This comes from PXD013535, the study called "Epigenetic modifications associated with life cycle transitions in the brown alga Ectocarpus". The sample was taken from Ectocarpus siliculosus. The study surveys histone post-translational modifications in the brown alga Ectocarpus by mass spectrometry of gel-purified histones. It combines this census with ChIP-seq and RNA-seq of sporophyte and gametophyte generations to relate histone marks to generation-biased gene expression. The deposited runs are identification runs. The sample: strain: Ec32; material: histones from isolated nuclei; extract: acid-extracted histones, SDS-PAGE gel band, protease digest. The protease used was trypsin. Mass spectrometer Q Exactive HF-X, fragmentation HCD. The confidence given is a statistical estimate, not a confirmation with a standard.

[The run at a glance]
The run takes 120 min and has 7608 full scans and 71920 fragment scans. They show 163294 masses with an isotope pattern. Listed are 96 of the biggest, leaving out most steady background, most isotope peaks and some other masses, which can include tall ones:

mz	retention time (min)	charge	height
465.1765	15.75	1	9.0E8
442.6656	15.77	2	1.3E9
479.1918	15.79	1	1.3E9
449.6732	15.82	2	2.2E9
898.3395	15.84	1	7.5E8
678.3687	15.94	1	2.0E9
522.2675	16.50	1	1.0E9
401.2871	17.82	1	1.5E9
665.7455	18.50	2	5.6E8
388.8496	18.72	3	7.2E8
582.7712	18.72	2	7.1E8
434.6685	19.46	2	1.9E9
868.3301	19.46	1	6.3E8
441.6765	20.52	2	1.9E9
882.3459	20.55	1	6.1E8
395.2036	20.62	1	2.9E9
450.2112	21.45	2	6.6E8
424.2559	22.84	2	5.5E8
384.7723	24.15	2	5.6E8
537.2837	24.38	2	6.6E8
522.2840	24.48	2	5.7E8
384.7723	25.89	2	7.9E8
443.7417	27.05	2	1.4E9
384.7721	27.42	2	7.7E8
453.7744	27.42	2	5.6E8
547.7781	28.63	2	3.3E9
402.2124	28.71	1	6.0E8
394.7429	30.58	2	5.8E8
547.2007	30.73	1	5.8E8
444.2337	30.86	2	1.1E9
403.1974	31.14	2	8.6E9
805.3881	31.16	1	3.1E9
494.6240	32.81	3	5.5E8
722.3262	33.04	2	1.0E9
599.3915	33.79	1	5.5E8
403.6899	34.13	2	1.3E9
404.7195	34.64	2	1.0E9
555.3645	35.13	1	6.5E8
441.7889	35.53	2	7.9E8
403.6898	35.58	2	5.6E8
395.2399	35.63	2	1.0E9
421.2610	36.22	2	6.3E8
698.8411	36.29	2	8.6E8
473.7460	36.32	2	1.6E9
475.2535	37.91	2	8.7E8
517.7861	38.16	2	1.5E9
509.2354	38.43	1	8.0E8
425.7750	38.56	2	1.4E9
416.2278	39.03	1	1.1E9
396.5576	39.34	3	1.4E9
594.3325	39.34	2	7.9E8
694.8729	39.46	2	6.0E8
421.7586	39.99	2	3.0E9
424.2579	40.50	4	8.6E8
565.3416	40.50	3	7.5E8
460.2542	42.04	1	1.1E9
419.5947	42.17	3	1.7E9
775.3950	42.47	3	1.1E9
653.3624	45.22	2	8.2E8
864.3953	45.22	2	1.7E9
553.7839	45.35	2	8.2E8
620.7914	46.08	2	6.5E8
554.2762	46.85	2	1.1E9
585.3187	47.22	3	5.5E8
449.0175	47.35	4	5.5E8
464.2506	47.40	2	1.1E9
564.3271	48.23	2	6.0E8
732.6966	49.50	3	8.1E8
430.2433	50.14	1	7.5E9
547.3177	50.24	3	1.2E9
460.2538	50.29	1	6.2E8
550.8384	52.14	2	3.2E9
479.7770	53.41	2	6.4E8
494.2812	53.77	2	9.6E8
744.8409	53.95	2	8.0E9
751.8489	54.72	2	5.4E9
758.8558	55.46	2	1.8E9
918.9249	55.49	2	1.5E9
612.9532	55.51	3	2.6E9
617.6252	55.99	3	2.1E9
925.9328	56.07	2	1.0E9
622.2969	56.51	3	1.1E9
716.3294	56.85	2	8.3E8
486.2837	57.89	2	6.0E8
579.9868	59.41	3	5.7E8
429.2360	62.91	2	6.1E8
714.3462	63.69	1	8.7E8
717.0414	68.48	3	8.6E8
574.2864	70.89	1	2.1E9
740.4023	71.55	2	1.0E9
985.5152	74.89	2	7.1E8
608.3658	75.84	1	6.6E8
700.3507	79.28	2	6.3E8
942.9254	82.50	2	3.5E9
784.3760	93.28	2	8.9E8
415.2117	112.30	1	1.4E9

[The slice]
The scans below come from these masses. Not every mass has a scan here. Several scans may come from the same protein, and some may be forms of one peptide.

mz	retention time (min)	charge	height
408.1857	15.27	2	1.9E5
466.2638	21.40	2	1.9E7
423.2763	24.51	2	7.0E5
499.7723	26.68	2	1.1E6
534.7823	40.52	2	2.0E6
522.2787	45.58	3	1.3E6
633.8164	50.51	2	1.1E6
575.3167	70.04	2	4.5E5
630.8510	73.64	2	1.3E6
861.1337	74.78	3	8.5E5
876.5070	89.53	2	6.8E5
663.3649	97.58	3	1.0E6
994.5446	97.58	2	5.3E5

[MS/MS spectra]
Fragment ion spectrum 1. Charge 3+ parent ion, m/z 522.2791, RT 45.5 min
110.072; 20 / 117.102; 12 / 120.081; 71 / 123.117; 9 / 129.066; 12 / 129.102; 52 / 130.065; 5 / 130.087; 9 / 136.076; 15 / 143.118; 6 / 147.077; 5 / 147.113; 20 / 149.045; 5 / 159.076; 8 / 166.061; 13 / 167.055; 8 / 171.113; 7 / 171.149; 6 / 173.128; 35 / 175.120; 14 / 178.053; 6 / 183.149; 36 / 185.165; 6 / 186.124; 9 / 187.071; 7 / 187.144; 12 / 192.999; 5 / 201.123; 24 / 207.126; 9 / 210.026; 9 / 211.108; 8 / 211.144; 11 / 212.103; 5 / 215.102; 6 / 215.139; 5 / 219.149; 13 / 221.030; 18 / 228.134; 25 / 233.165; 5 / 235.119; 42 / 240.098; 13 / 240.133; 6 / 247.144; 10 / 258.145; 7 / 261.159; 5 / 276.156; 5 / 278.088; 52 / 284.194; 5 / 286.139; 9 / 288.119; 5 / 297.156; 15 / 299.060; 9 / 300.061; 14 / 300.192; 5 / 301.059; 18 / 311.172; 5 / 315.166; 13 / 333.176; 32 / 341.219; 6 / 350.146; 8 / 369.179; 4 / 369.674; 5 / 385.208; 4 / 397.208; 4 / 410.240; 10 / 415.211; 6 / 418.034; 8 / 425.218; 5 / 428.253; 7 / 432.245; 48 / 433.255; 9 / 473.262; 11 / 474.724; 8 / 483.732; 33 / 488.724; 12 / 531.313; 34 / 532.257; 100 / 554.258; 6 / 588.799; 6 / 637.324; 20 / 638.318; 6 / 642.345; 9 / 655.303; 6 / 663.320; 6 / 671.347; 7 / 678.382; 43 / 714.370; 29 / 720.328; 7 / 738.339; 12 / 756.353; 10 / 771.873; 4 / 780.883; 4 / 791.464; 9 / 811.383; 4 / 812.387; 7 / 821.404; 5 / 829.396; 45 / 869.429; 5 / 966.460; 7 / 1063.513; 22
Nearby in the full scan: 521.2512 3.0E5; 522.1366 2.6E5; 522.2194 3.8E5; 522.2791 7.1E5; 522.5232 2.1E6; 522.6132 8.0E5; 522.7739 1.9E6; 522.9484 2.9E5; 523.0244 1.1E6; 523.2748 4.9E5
Fragment matches:
y1 +K: 147.113
y2 +E: 276.156
y3 +G: 333.176
y4 +V: 432.245
y5 +V: 531.313
y6 +F: 678.382
y7 +L: 791.464
y1-18: 129.102
y1-17: 130.087
y2-18: 258.145
y3-18: 315.166
b2-18: 240.098
b4-18: 425.218
b5-18: 554.258
b6-18: 655.303
b7-18: 756.353
b8-18: 869.429
VGE internal: 286.139
VVGE internal: 385.208
imm F: 120.081
First choice: EQGKETTLFVVGEK - confident, 99%

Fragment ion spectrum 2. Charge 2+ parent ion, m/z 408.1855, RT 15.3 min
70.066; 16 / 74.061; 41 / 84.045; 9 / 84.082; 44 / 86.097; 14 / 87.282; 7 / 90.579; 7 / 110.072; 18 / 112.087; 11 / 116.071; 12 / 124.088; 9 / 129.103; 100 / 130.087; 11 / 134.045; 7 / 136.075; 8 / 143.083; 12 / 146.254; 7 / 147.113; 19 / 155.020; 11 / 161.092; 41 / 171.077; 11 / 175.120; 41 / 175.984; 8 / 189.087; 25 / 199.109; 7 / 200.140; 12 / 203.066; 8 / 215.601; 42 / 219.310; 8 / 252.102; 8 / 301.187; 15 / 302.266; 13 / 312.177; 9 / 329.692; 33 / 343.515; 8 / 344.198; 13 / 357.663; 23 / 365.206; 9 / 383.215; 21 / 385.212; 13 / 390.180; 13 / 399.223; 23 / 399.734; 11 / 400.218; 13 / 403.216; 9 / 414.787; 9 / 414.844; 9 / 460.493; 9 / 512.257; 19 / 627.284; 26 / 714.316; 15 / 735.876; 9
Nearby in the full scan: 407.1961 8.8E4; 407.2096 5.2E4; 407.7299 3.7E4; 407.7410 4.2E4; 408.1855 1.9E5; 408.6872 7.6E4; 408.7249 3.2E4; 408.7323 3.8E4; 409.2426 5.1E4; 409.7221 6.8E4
Fragment matches:
y1 +R: 175.120
y2 +H: 312.177
y3 +A: 383.215
y4 +E: 512.257
y5 +D: 627.284
y6 +S: 714.316
y6^2+: 357.663
b2 +TS: 189.087
y3-18: 365.206
b2-18: 171.077
a1: 74.061
a2: 161.092
imm E-18: 84.045
imm H: 110.072
imm R-17: 112.087
First choice: TSDEAHR - confident, 99%

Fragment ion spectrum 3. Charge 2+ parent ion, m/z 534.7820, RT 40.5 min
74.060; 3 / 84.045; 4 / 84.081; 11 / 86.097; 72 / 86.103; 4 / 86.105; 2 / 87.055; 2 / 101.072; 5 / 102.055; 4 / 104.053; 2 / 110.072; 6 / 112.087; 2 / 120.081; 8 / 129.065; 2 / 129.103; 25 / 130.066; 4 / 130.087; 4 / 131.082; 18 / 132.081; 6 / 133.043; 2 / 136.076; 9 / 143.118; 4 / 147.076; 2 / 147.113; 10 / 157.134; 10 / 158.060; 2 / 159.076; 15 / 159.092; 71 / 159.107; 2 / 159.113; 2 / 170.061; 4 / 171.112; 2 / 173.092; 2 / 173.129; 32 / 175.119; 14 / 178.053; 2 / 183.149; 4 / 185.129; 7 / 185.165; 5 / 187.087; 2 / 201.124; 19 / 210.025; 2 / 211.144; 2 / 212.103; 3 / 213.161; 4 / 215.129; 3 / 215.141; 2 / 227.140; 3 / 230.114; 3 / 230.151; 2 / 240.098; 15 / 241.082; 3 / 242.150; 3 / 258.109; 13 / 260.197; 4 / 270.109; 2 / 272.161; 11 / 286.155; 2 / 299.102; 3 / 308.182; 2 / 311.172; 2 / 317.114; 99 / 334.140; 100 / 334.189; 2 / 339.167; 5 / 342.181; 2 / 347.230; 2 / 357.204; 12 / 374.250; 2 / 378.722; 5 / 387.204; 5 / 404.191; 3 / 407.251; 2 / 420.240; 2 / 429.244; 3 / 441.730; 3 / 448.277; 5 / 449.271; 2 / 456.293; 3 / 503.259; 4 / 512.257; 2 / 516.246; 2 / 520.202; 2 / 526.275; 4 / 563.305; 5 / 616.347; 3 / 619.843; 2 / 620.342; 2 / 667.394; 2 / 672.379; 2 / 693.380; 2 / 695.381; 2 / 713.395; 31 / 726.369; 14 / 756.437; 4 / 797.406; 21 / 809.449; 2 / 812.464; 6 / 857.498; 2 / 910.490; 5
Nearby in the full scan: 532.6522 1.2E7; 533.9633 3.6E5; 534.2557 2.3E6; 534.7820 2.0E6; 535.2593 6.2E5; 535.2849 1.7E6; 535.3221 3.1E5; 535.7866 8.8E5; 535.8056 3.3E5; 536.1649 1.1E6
Fragment matches:
y1 +K: 147.113
y2 +I: 260.197
y3 +S: 347.230
y4 +T: 448.277
y5 +D: 563.305
y6 +Y: 726.369
y7 +A: 797.406
y8 +I: 910.490
b2 +SA: 159.076
b3 +I: 272.161
y1-18: 129.103
y1-17: 130.087
a2: 131.082
p-17^2+: 526.275
imm T: 74.060
imm K-17: 84.081
imm L/I: 86.097
imm Y: 136.076
First choice: SAIAYDTSIK - confident, 99%

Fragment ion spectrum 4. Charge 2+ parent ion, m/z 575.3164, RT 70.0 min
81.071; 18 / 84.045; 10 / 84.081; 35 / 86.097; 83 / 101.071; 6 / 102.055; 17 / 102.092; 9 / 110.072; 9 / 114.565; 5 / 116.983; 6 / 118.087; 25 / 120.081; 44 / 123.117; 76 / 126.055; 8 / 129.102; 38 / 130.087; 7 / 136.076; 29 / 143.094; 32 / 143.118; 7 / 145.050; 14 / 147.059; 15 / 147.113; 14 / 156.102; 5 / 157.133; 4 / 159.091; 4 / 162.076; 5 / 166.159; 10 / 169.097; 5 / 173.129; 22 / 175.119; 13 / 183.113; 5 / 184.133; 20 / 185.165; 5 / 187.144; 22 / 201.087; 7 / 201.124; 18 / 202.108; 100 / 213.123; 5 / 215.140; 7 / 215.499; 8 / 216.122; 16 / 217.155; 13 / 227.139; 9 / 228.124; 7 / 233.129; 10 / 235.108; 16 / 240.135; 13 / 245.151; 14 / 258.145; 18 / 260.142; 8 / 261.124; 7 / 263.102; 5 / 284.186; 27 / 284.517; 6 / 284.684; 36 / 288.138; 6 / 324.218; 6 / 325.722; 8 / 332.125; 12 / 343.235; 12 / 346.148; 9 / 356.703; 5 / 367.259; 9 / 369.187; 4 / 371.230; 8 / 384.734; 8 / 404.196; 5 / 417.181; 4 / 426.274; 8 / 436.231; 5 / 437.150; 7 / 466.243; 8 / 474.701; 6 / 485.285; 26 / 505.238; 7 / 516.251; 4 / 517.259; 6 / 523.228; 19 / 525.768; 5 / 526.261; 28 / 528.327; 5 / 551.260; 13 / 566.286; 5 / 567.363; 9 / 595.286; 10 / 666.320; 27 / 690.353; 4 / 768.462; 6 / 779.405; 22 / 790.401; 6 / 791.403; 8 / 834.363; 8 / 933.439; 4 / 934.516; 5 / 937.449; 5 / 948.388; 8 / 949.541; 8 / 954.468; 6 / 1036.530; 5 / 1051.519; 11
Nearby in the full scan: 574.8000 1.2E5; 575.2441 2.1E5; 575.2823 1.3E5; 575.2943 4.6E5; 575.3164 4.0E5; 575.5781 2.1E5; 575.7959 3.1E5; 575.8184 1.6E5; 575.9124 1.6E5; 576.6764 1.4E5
Fragment matches:
y1 +R: 175.119
y4 +FSG: 466.243
y5 +E: 595.286
y6 +A: 666.320
y7 +L: 779.405
y10 +SGL: 1036.530
b2 +LS: 201.124
b3 +G: 258.145
b4 +L: 371.230
b2-18: 183.113
b3-18: 240.135
a2: 173.129
a4: 343.235
imm E-18: 84.045
imm L/I: 86.097
imm E: 102.055
imm F: 120.081
First choice: LSGLLAEFSGR - confident, 99%

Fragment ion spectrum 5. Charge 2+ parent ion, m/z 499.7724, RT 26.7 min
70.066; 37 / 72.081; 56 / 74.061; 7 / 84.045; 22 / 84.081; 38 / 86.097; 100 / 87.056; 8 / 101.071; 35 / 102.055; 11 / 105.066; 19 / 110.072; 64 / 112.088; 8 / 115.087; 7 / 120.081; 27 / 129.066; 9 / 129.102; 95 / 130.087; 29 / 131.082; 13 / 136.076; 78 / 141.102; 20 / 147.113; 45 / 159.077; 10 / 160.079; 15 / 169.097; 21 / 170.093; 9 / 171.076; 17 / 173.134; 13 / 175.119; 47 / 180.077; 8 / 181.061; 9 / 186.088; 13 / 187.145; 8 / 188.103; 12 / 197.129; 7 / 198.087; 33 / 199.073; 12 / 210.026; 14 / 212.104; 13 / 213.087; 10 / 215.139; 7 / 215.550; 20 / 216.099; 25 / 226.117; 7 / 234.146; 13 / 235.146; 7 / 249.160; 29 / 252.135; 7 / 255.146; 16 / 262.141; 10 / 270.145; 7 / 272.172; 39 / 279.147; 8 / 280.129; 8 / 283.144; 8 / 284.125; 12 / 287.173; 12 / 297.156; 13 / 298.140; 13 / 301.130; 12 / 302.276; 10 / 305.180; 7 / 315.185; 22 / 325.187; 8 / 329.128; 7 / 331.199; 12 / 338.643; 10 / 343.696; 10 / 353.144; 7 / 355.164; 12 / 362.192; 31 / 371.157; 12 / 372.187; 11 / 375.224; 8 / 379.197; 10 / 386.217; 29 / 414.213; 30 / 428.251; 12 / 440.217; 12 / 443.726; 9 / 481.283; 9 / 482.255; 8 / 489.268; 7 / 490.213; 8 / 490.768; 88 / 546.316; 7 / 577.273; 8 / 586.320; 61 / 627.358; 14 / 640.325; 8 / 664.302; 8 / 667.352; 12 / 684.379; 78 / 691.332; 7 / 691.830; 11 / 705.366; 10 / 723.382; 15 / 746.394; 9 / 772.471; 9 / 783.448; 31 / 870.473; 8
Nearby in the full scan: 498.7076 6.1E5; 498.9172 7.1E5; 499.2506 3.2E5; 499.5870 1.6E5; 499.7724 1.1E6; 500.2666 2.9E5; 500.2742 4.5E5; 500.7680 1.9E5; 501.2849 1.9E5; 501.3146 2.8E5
Fragment matches:
y1 +R: 175.119
y2 +P: 272.172
y3 +N: 386.217
y5 +QI: 627.358
y6 +G: 684.379
y7 +V: 783.448
y8 +S: 870.473
b2 +QS: 216.099
b4 +VG: 372.187
y2-17: 255.146
y6-17: 667.352
b2-18: 198.087
b2-17: 199.073
b3-18: 297.156
b3-17: 298.140
b4-17: 355.164
a1: 101.071
a2: 188.103
a3: 287.173
p-18^2+: 490.768
INP internal: 325.187
imm P: 70.066
imm V: 72.081
imm Q-17: 84.045
imm L/I: 86.097
imm N: 87.056
imm R-17: 112.088
First choice: QSVGQINPR - confident, 99%

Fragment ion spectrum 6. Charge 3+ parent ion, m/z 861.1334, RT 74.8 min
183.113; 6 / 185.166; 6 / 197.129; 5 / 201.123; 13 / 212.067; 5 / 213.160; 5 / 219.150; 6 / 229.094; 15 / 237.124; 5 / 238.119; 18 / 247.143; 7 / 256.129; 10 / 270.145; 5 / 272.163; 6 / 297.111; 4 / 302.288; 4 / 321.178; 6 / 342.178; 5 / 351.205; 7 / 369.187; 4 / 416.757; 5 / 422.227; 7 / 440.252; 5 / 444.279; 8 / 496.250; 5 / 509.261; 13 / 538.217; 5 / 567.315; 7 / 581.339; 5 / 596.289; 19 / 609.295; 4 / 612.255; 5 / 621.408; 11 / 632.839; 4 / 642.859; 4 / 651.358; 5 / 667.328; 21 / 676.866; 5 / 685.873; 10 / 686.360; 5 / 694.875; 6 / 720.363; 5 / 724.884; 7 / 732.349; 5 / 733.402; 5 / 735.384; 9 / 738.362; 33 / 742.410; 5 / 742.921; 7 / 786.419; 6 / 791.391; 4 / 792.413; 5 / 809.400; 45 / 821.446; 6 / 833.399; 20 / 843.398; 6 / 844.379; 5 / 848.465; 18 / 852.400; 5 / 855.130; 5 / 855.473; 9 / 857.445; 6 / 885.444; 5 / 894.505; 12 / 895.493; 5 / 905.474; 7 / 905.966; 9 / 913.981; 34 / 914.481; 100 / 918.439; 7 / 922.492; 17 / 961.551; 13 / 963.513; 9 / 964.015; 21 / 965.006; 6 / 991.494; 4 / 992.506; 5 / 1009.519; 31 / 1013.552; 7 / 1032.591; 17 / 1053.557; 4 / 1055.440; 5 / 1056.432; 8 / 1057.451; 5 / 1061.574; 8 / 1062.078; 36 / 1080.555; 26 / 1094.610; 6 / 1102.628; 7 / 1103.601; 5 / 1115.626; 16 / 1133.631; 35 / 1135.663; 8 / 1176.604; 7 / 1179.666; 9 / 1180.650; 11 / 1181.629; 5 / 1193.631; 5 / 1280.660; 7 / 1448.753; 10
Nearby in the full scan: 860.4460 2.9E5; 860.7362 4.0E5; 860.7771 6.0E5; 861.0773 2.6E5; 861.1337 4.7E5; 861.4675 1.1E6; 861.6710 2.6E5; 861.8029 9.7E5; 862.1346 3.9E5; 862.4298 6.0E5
Fragment matches:
y3 +SSK: 321.178
y4 +T: 422.227
y5 +S: 509.261
y6 +S: 596.289
y7 +A: 667.328
y8 +A: 738.362
y9 +A: 809.400
y10 +L: 922.492
y11 +S: 1009.519
y12 +A: 1080.555
y13 +L: 1193.631
y14 +S: 1280.660
y16 +PA: 1448.753
y16^2+: 724.884
b3 +LAS: 272.163
b5 +SH: 496.250
b8 +PAA: 735.384
b9 +L: 848.465
b10 +L: 961.551
b11 +A: 1032.591
b12 +T: 1133.631
b12^2+: 567.315
b14^2+ +PA: 651.358
b15^2+ +S: 694.875
y8-18: 720.363
y9-18: 791.391
y10-17: 905.474
y11-18: 991.494
y11-17: 992.506
y13-17: 1176.604
y24-17^2+: 1103.601
b12-18: 1115.626
b15-18^2+: 685.873
b16-18^2+: 742.410
b18-18^2+: 821.446
p-18^3+: 855.130
p-17^3+: 855.473
SL-18 internal: 183.113
SL internal: 201.123
PAS-18 internal: 238.119
PAS internal: 256.129
ATP internal: 270.145
PASLA internal: 440.252
First choice: LASSHPAALLATPASLASLAAASSTSSK - confident, 98%

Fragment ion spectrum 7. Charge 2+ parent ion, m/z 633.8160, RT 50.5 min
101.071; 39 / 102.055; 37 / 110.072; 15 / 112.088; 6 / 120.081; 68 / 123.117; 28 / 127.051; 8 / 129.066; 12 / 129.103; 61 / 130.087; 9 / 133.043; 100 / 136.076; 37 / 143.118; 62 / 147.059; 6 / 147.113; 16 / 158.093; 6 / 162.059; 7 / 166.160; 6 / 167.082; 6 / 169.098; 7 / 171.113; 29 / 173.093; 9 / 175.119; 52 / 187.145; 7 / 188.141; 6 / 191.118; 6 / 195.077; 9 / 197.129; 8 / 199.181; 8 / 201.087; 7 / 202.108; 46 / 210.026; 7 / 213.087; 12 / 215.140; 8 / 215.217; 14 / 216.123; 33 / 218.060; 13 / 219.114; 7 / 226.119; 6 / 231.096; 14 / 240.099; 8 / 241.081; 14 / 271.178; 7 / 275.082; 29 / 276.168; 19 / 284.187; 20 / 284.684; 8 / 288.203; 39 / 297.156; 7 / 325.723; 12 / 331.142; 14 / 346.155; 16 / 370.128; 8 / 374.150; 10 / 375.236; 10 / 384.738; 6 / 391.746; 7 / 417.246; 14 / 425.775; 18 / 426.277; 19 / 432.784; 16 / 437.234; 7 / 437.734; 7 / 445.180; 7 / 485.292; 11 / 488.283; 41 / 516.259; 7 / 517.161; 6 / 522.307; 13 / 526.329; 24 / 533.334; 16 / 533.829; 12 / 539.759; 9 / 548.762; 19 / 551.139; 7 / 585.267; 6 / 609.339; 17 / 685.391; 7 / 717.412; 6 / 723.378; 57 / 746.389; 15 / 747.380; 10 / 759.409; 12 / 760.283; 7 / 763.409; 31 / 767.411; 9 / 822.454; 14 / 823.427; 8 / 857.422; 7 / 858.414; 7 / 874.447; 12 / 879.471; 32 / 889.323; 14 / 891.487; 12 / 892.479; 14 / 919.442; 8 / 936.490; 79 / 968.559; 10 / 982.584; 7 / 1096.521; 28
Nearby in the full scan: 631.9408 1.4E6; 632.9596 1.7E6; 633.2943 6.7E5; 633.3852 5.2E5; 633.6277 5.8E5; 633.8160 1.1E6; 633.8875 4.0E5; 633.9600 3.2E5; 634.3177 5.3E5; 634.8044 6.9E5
Fragment matches:
y1 +R: 175.119
y2 +T: 276.168
y3 +V: 375.236
y4 +F: 522.307
y5 +S: 609.339
y6 +N: 723.378
y7 +V: 822.454
y8 +G: 879.471
y9 +G: 936.490
y10 +C(+57.02): 1096.521
y10^2+: 548.762
b2 +GL: 171.113
b3 +C(+57.02): 331.142
b5 +GG: 445.180
y1-17: 158.093
y10-18^2+: 539.759
a2: 143.118
C(+57.02)GG internal: 275.082
C(+57.02)GGV internal: 374.150
imm R-17: 112.088
imm F: 120.081
imm C(cam): 133.043
First choice: GLC(+57.02)GGVNSFVTR - confident, 99%

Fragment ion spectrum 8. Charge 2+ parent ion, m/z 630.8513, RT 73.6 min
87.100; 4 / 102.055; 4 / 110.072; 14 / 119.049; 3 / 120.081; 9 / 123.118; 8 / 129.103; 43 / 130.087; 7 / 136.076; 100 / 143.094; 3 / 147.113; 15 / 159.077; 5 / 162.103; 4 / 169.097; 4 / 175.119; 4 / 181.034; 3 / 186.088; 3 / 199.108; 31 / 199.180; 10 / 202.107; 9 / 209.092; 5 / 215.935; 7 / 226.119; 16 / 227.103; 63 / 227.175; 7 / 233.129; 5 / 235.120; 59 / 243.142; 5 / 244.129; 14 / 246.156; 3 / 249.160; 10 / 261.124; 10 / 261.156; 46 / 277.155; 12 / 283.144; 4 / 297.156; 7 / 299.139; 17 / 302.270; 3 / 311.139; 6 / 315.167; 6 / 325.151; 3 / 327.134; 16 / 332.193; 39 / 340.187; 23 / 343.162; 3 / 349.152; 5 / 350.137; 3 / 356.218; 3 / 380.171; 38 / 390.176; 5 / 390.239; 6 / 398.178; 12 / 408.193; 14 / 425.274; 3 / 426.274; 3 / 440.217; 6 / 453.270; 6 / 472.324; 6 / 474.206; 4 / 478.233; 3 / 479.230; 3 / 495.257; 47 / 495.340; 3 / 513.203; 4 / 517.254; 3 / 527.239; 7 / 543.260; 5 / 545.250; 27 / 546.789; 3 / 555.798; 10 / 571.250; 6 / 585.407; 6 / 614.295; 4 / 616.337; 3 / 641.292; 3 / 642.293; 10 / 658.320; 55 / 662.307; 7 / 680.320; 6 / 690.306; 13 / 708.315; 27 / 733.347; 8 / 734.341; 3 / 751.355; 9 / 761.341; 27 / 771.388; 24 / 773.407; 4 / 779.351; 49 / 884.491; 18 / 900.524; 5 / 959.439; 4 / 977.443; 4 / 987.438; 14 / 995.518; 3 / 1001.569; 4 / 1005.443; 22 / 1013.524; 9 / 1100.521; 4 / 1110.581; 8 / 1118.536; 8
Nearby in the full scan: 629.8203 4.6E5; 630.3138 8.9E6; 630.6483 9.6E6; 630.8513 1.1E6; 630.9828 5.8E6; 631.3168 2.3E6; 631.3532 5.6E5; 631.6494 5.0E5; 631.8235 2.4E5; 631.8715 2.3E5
Fragment matches:
y1 +R: 175.119
y2 +A: 246.156
y4 +LL: 472.324
y5 +L: 585.407
y7 +EW: 900.524
y8 +T: 1001.569
b2 +TG: 159.077
b4-18: 343.162
imm E: 102.055
First choice: TGTTEWLLLAR - probable, 90%
Probable co-eluting peptide: HPYFYAPELLYYANK/3 at m/z 630.31, with y1 147.113, b2 235.120, y2 261.156, y3 332.193, y4 495.257, b4 545.250, y5 658.320, b5 708.315, b6 779.351, y7 884.491, b8 1005.443, y8 1013.524, y9 1110.581, b9 1118.536

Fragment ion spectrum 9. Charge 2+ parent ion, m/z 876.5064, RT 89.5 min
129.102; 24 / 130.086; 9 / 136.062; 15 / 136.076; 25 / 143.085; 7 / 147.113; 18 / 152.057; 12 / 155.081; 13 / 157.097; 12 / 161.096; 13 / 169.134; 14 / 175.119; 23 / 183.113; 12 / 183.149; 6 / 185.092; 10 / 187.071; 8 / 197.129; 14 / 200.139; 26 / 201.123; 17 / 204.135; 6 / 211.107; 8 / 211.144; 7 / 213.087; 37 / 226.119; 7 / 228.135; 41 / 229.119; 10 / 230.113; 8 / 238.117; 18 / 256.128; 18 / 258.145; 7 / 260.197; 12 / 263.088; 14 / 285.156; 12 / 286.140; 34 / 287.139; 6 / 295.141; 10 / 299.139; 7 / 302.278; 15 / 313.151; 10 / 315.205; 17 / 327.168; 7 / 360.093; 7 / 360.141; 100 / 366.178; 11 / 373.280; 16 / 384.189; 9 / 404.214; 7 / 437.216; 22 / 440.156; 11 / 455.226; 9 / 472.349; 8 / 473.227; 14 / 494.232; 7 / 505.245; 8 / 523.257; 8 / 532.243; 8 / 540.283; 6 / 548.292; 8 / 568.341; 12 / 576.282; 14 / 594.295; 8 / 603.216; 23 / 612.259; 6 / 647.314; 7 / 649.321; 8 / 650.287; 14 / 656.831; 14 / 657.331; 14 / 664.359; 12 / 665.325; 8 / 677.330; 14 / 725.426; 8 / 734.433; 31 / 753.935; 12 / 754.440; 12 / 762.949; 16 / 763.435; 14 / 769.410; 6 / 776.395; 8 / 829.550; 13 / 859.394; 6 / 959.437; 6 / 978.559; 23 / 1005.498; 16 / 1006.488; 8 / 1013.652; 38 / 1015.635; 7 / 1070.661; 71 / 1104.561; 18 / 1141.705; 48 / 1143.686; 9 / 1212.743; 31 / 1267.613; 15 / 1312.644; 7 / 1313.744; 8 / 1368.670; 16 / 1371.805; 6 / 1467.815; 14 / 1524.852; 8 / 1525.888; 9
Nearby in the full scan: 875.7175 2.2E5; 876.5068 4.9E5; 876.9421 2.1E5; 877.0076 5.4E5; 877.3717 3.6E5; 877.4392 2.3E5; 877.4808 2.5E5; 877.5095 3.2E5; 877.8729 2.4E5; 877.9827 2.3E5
Fragment matches:
y1 +K: 147.113
y2 +L: 260.197
y3 +L: 373.280
y4 +V: 472.349
y7 +PLF: 829.550
y9 +PS: 1013.652
y10 +G: 1070.661
y11 +A: 1141.705
y12 +A: 1212.743
y15^2+ +PGT: 734.433
y16 +G: 1524.852
y16^2+: 762.949
b2 +NL: 228.135
b3 +G: 285.156
b6 +PGT: 540.283
y1-18: 129.102
y1-17: 130.086
y15-18^2+: 725.426
y16-18^2+: 753.935
y16-17^2+: 754.440
b2-17: 211.107
b6-17: 523.257
b7-17: 594.295
b8-17: 665.325
a2: 200.139
AGP internal: 226.119
GTA internal: 230.113
PGT-18 internal: 238.117
PGT internal: 256.128
GPGT internal: 313.151
PGTA internal: 327.168
PGTAAG internal: 455.226
First choice: NLGPGTAAGPSPLFVLLK - confident, 99%

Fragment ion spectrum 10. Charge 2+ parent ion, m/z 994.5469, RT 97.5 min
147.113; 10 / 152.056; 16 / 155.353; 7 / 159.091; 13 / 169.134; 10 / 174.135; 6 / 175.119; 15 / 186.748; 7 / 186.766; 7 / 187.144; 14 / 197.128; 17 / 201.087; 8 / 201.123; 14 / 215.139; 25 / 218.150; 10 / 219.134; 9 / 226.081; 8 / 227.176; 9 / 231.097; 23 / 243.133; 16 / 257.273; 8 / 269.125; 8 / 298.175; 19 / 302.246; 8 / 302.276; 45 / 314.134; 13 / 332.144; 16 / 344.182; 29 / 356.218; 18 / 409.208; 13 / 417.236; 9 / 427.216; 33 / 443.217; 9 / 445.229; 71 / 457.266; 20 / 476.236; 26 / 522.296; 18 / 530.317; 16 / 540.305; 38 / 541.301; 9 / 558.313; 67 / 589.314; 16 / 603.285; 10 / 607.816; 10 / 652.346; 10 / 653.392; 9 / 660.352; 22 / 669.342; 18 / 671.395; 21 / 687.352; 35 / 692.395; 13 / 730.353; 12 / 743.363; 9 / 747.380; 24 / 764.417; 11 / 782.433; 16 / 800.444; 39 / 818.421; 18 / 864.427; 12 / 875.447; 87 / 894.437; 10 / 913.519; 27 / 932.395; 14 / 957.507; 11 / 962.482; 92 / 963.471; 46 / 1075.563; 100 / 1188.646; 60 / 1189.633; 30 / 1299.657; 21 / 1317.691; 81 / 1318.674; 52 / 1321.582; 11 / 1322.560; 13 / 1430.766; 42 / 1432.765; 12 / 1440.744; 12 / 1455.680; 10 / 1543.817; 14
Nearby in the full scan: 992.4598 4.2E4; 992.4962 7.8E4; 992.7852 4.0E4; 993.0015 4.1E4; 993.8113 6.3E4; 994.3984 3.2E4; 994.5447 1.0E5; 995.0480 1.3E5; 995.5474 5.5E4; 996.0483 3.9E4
Fragment matches:
y1 +K: 147.113
y2 +A: 218.150
y4 +EE: 476.236
y5 +L: 589.314
y6 +A: 660.352
y7 +S: 747.380
y8 +A: 818.421
y9 +G: 875.447
y10 +S: 962.482
y11 +I: 1075.563
y12 +I: 1188.646
y13 +E: 1317.691
y14 +I: 1430.766
b2 +IT: 215.139
b4 +TE: 445.229
b5 +L: 558.313
b6 +I: 671.395
b7 +E: 800.444
b8 +I: 913.519
y2-17: 201.123
y7-17: 730.353
y13-18: 1299.657
b2-18: 197.128
b3-18: 298.175
b4-18: 427.216
b5-18: 540.305
b6-18: 653.392
b7-18: 782.433
a2: 187.144
a4: 417.236
a5: 530.317
EA internal: 201.087
LI internal: 227.176
TE internal: 231.097
EL internal: 243.133
TTE-18 internal: 314.134
TTE internal: 332.144
TEL internal: 344.182
ELI internal: 356.218
ALEE internal: 443.217
TELI internal: 457.266
First choice: ITTELIEIISGASALEEAK - confident, 99%

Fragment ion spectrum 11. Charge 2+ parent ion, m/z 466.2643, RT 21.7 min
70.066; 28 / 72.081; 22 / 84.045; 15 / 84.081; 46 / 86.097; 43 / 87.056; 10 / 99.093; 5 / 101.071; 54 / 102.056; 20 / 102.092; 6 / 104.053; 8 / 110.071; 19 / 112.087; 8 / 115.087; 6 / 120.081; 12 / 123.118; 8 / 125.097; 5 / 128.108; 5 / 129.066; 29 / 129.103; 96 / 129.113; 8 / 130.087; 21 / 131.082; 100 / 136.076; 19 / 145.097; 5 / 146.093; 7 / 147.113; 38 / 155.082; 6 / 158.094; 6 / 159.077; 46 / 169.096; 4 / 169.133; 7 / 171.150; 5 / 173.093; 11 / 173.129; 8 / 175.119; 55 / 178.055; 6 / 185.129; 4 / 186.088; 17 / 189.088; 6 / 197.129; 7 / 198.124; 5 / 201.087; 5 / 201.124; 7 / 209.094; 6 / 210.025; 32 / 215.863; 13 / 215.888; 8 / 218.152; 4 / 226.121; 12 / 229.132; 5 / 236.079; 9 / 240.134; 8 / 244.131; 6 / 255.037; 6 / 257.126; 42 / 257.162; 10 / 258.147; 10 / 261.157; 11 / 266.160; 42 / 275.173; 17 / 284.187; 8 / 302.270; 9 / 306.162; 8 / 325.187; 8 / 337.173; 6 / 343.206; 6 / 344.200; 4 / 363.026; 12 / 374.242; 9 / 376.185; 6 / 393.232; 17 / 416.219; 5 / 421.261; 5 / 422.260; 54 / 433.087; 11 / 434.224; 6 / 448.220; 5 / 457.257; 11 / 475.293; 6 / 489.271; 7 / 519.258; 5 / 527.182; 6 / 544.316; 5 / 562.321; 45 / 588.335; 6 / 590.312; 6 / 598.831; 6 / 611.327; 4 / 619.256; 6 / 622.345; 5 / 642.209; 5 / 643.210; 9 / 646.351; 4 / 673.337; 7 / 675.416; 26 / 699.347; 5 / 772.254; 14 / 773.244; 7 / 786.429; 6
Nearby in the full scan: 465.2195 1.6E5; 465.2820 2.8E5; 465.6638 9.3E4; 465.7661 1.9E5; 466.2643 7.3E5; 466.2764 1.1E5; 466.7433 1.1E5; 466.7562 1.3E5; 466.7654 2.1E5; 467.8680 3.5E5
Fragment matches:
y1 +K: 147.113
y2 +Q: 275.173
y3 +V: 374.242
y4 +T: 475.293
y5 +S: 562.321
y6 +I: 675.416
b2 +AG: 129.066
b3 +Q: 257.126
y1-18: 129.103
y1-17: 130.087
y2-18: 257.162
y2-17: 258.147
y5-18: 544.316
y7-17: 786.429
y7-18^2+: 393.232
a2: 101.071
a3: 229.132
p-18^2+: 457.257
STVQ internal: 416.219
imm V: 72.081
imm Q-17: 84.045
imm K-17: 84.081
imm L/I: 86.097
First choice: AGQISTVQK - confident, 98%

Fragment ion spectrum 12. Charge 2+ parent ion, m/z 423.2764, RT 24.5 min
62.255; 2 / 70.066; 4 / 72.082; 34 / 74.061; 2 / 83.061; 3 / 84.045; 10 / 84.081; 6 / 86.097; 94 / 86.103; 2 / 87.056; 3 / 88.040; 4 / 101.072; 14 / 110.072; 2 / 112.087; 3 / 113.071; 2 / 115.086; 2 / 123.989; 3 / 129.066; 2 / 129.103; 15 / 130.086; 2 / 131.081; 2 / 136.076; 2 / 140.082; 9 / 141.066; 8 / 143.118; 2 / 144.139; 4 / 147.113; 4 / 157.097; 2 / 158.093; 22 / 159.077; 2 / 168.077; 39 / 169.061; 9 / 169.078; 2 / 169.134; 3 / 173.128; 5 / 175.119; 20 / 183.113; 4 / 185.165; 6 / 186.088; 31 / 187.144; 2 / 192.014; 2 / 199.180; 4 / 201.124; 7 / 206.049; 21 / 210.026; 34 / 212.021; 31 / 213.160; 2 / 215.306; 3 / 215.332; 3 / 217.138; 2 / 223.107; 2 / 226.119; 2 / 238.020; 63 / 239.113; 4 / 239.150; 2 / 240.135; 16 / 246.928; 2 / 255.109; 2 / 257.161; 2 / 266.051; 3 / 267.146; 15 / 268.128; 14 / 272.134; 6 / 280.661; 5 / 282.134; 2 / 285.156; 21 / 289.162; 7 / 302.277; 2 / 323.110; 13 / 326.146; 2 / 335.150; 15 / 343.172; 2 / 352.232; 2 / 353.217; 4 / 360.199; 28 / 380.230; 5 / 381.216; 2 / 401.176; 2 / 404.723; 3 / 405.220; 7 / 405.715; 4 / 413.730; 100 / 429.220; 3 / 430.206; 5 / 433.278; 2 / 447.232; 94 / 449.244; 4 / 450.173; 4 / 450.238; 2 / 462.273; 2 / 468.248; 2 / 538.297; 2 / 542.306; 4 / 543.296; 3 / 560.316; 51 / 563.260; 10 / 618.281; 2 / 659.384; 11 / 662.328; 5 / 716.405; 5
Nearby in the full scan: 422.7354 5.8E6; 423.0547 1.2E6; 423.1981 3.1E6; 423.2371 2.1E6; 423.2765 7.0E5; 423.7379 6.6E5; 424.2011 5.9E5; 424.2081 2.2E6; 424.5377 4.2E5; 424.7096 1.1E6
Fragment matches: none
First choice: none found

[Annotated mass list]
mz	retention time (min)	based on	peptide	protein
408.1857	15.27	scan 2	TSDEAHR	Uncharacterized protein (D7FP07)
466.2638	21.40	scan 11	AGQISTVQK	Uncharacterized protein (D8LMW4)
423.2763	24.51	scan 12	unlabelled	-
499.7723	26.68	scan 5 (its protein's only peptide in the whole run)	QSVGQINPR	CNNM transmembrane domain-containing protein (D7FXS4) (rests on one peptide)
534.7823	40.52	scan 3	SAIAYDTSIK	ATP synthase subunit gamma, mitochondrial (D7G5C6)
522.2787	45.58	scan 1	EQGKETTLFVVGEK	ATP synthase subunit gamma, mitochondrial (D7G5C6)
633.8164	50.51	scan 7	GLC(+57.02)GGVNSFVTR	ATP synthase subunit gamma, mitochondrial (D7G5C6)
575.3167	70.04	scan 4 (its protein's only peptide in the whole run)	LSGLLAEFSGR	Uncharacterized protein (D8LJ34) (rests on one peptide)
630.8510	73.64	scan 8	TGTTEWLLLAR	Uncharacterized protein (D8LMW4)
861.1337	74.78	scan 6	LASSHPAALLATPASLASLAAASSTSSK	Uncharacterized protein (D7FP07)
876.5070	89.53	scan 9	NLGPGTAAGPSPLFVLLK	Uncharacterized protein (D7FP07)
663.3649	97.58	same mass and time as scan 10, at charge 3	ITTELIEIISGASALEEAK	ATP synthase subunit gamma, mitochondrial (D7G5C6)
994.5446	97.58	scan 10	ITTELIEIISGASALEEAK	ATP synthase subunit gamma, mitochondrial (D7G5C6)

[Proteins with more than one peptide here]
- Scans 1, 3, 7 and 10: 4 peptides of ATP synthase subunit gamma, mitochondrial (Esi_0063_0125, D7G5C6). These scans cover residues 105-116, 127-140, 193-202 and 287-305 of its 305 residues.
- Scans 2, 6 and 9: 3 peptides of Uncharacterized protein (Esi_0184_0005, D7FP07). These scans cover residues 32-49, 235-241 and 255-282 of its 390 residues.
- Scans 8 and 11: 2 peptides of Uncharacterized protein (Esi_0041_0117, D8LMW4). These scans cover residues 680-688 and 1192-1202 of its 1408 residues.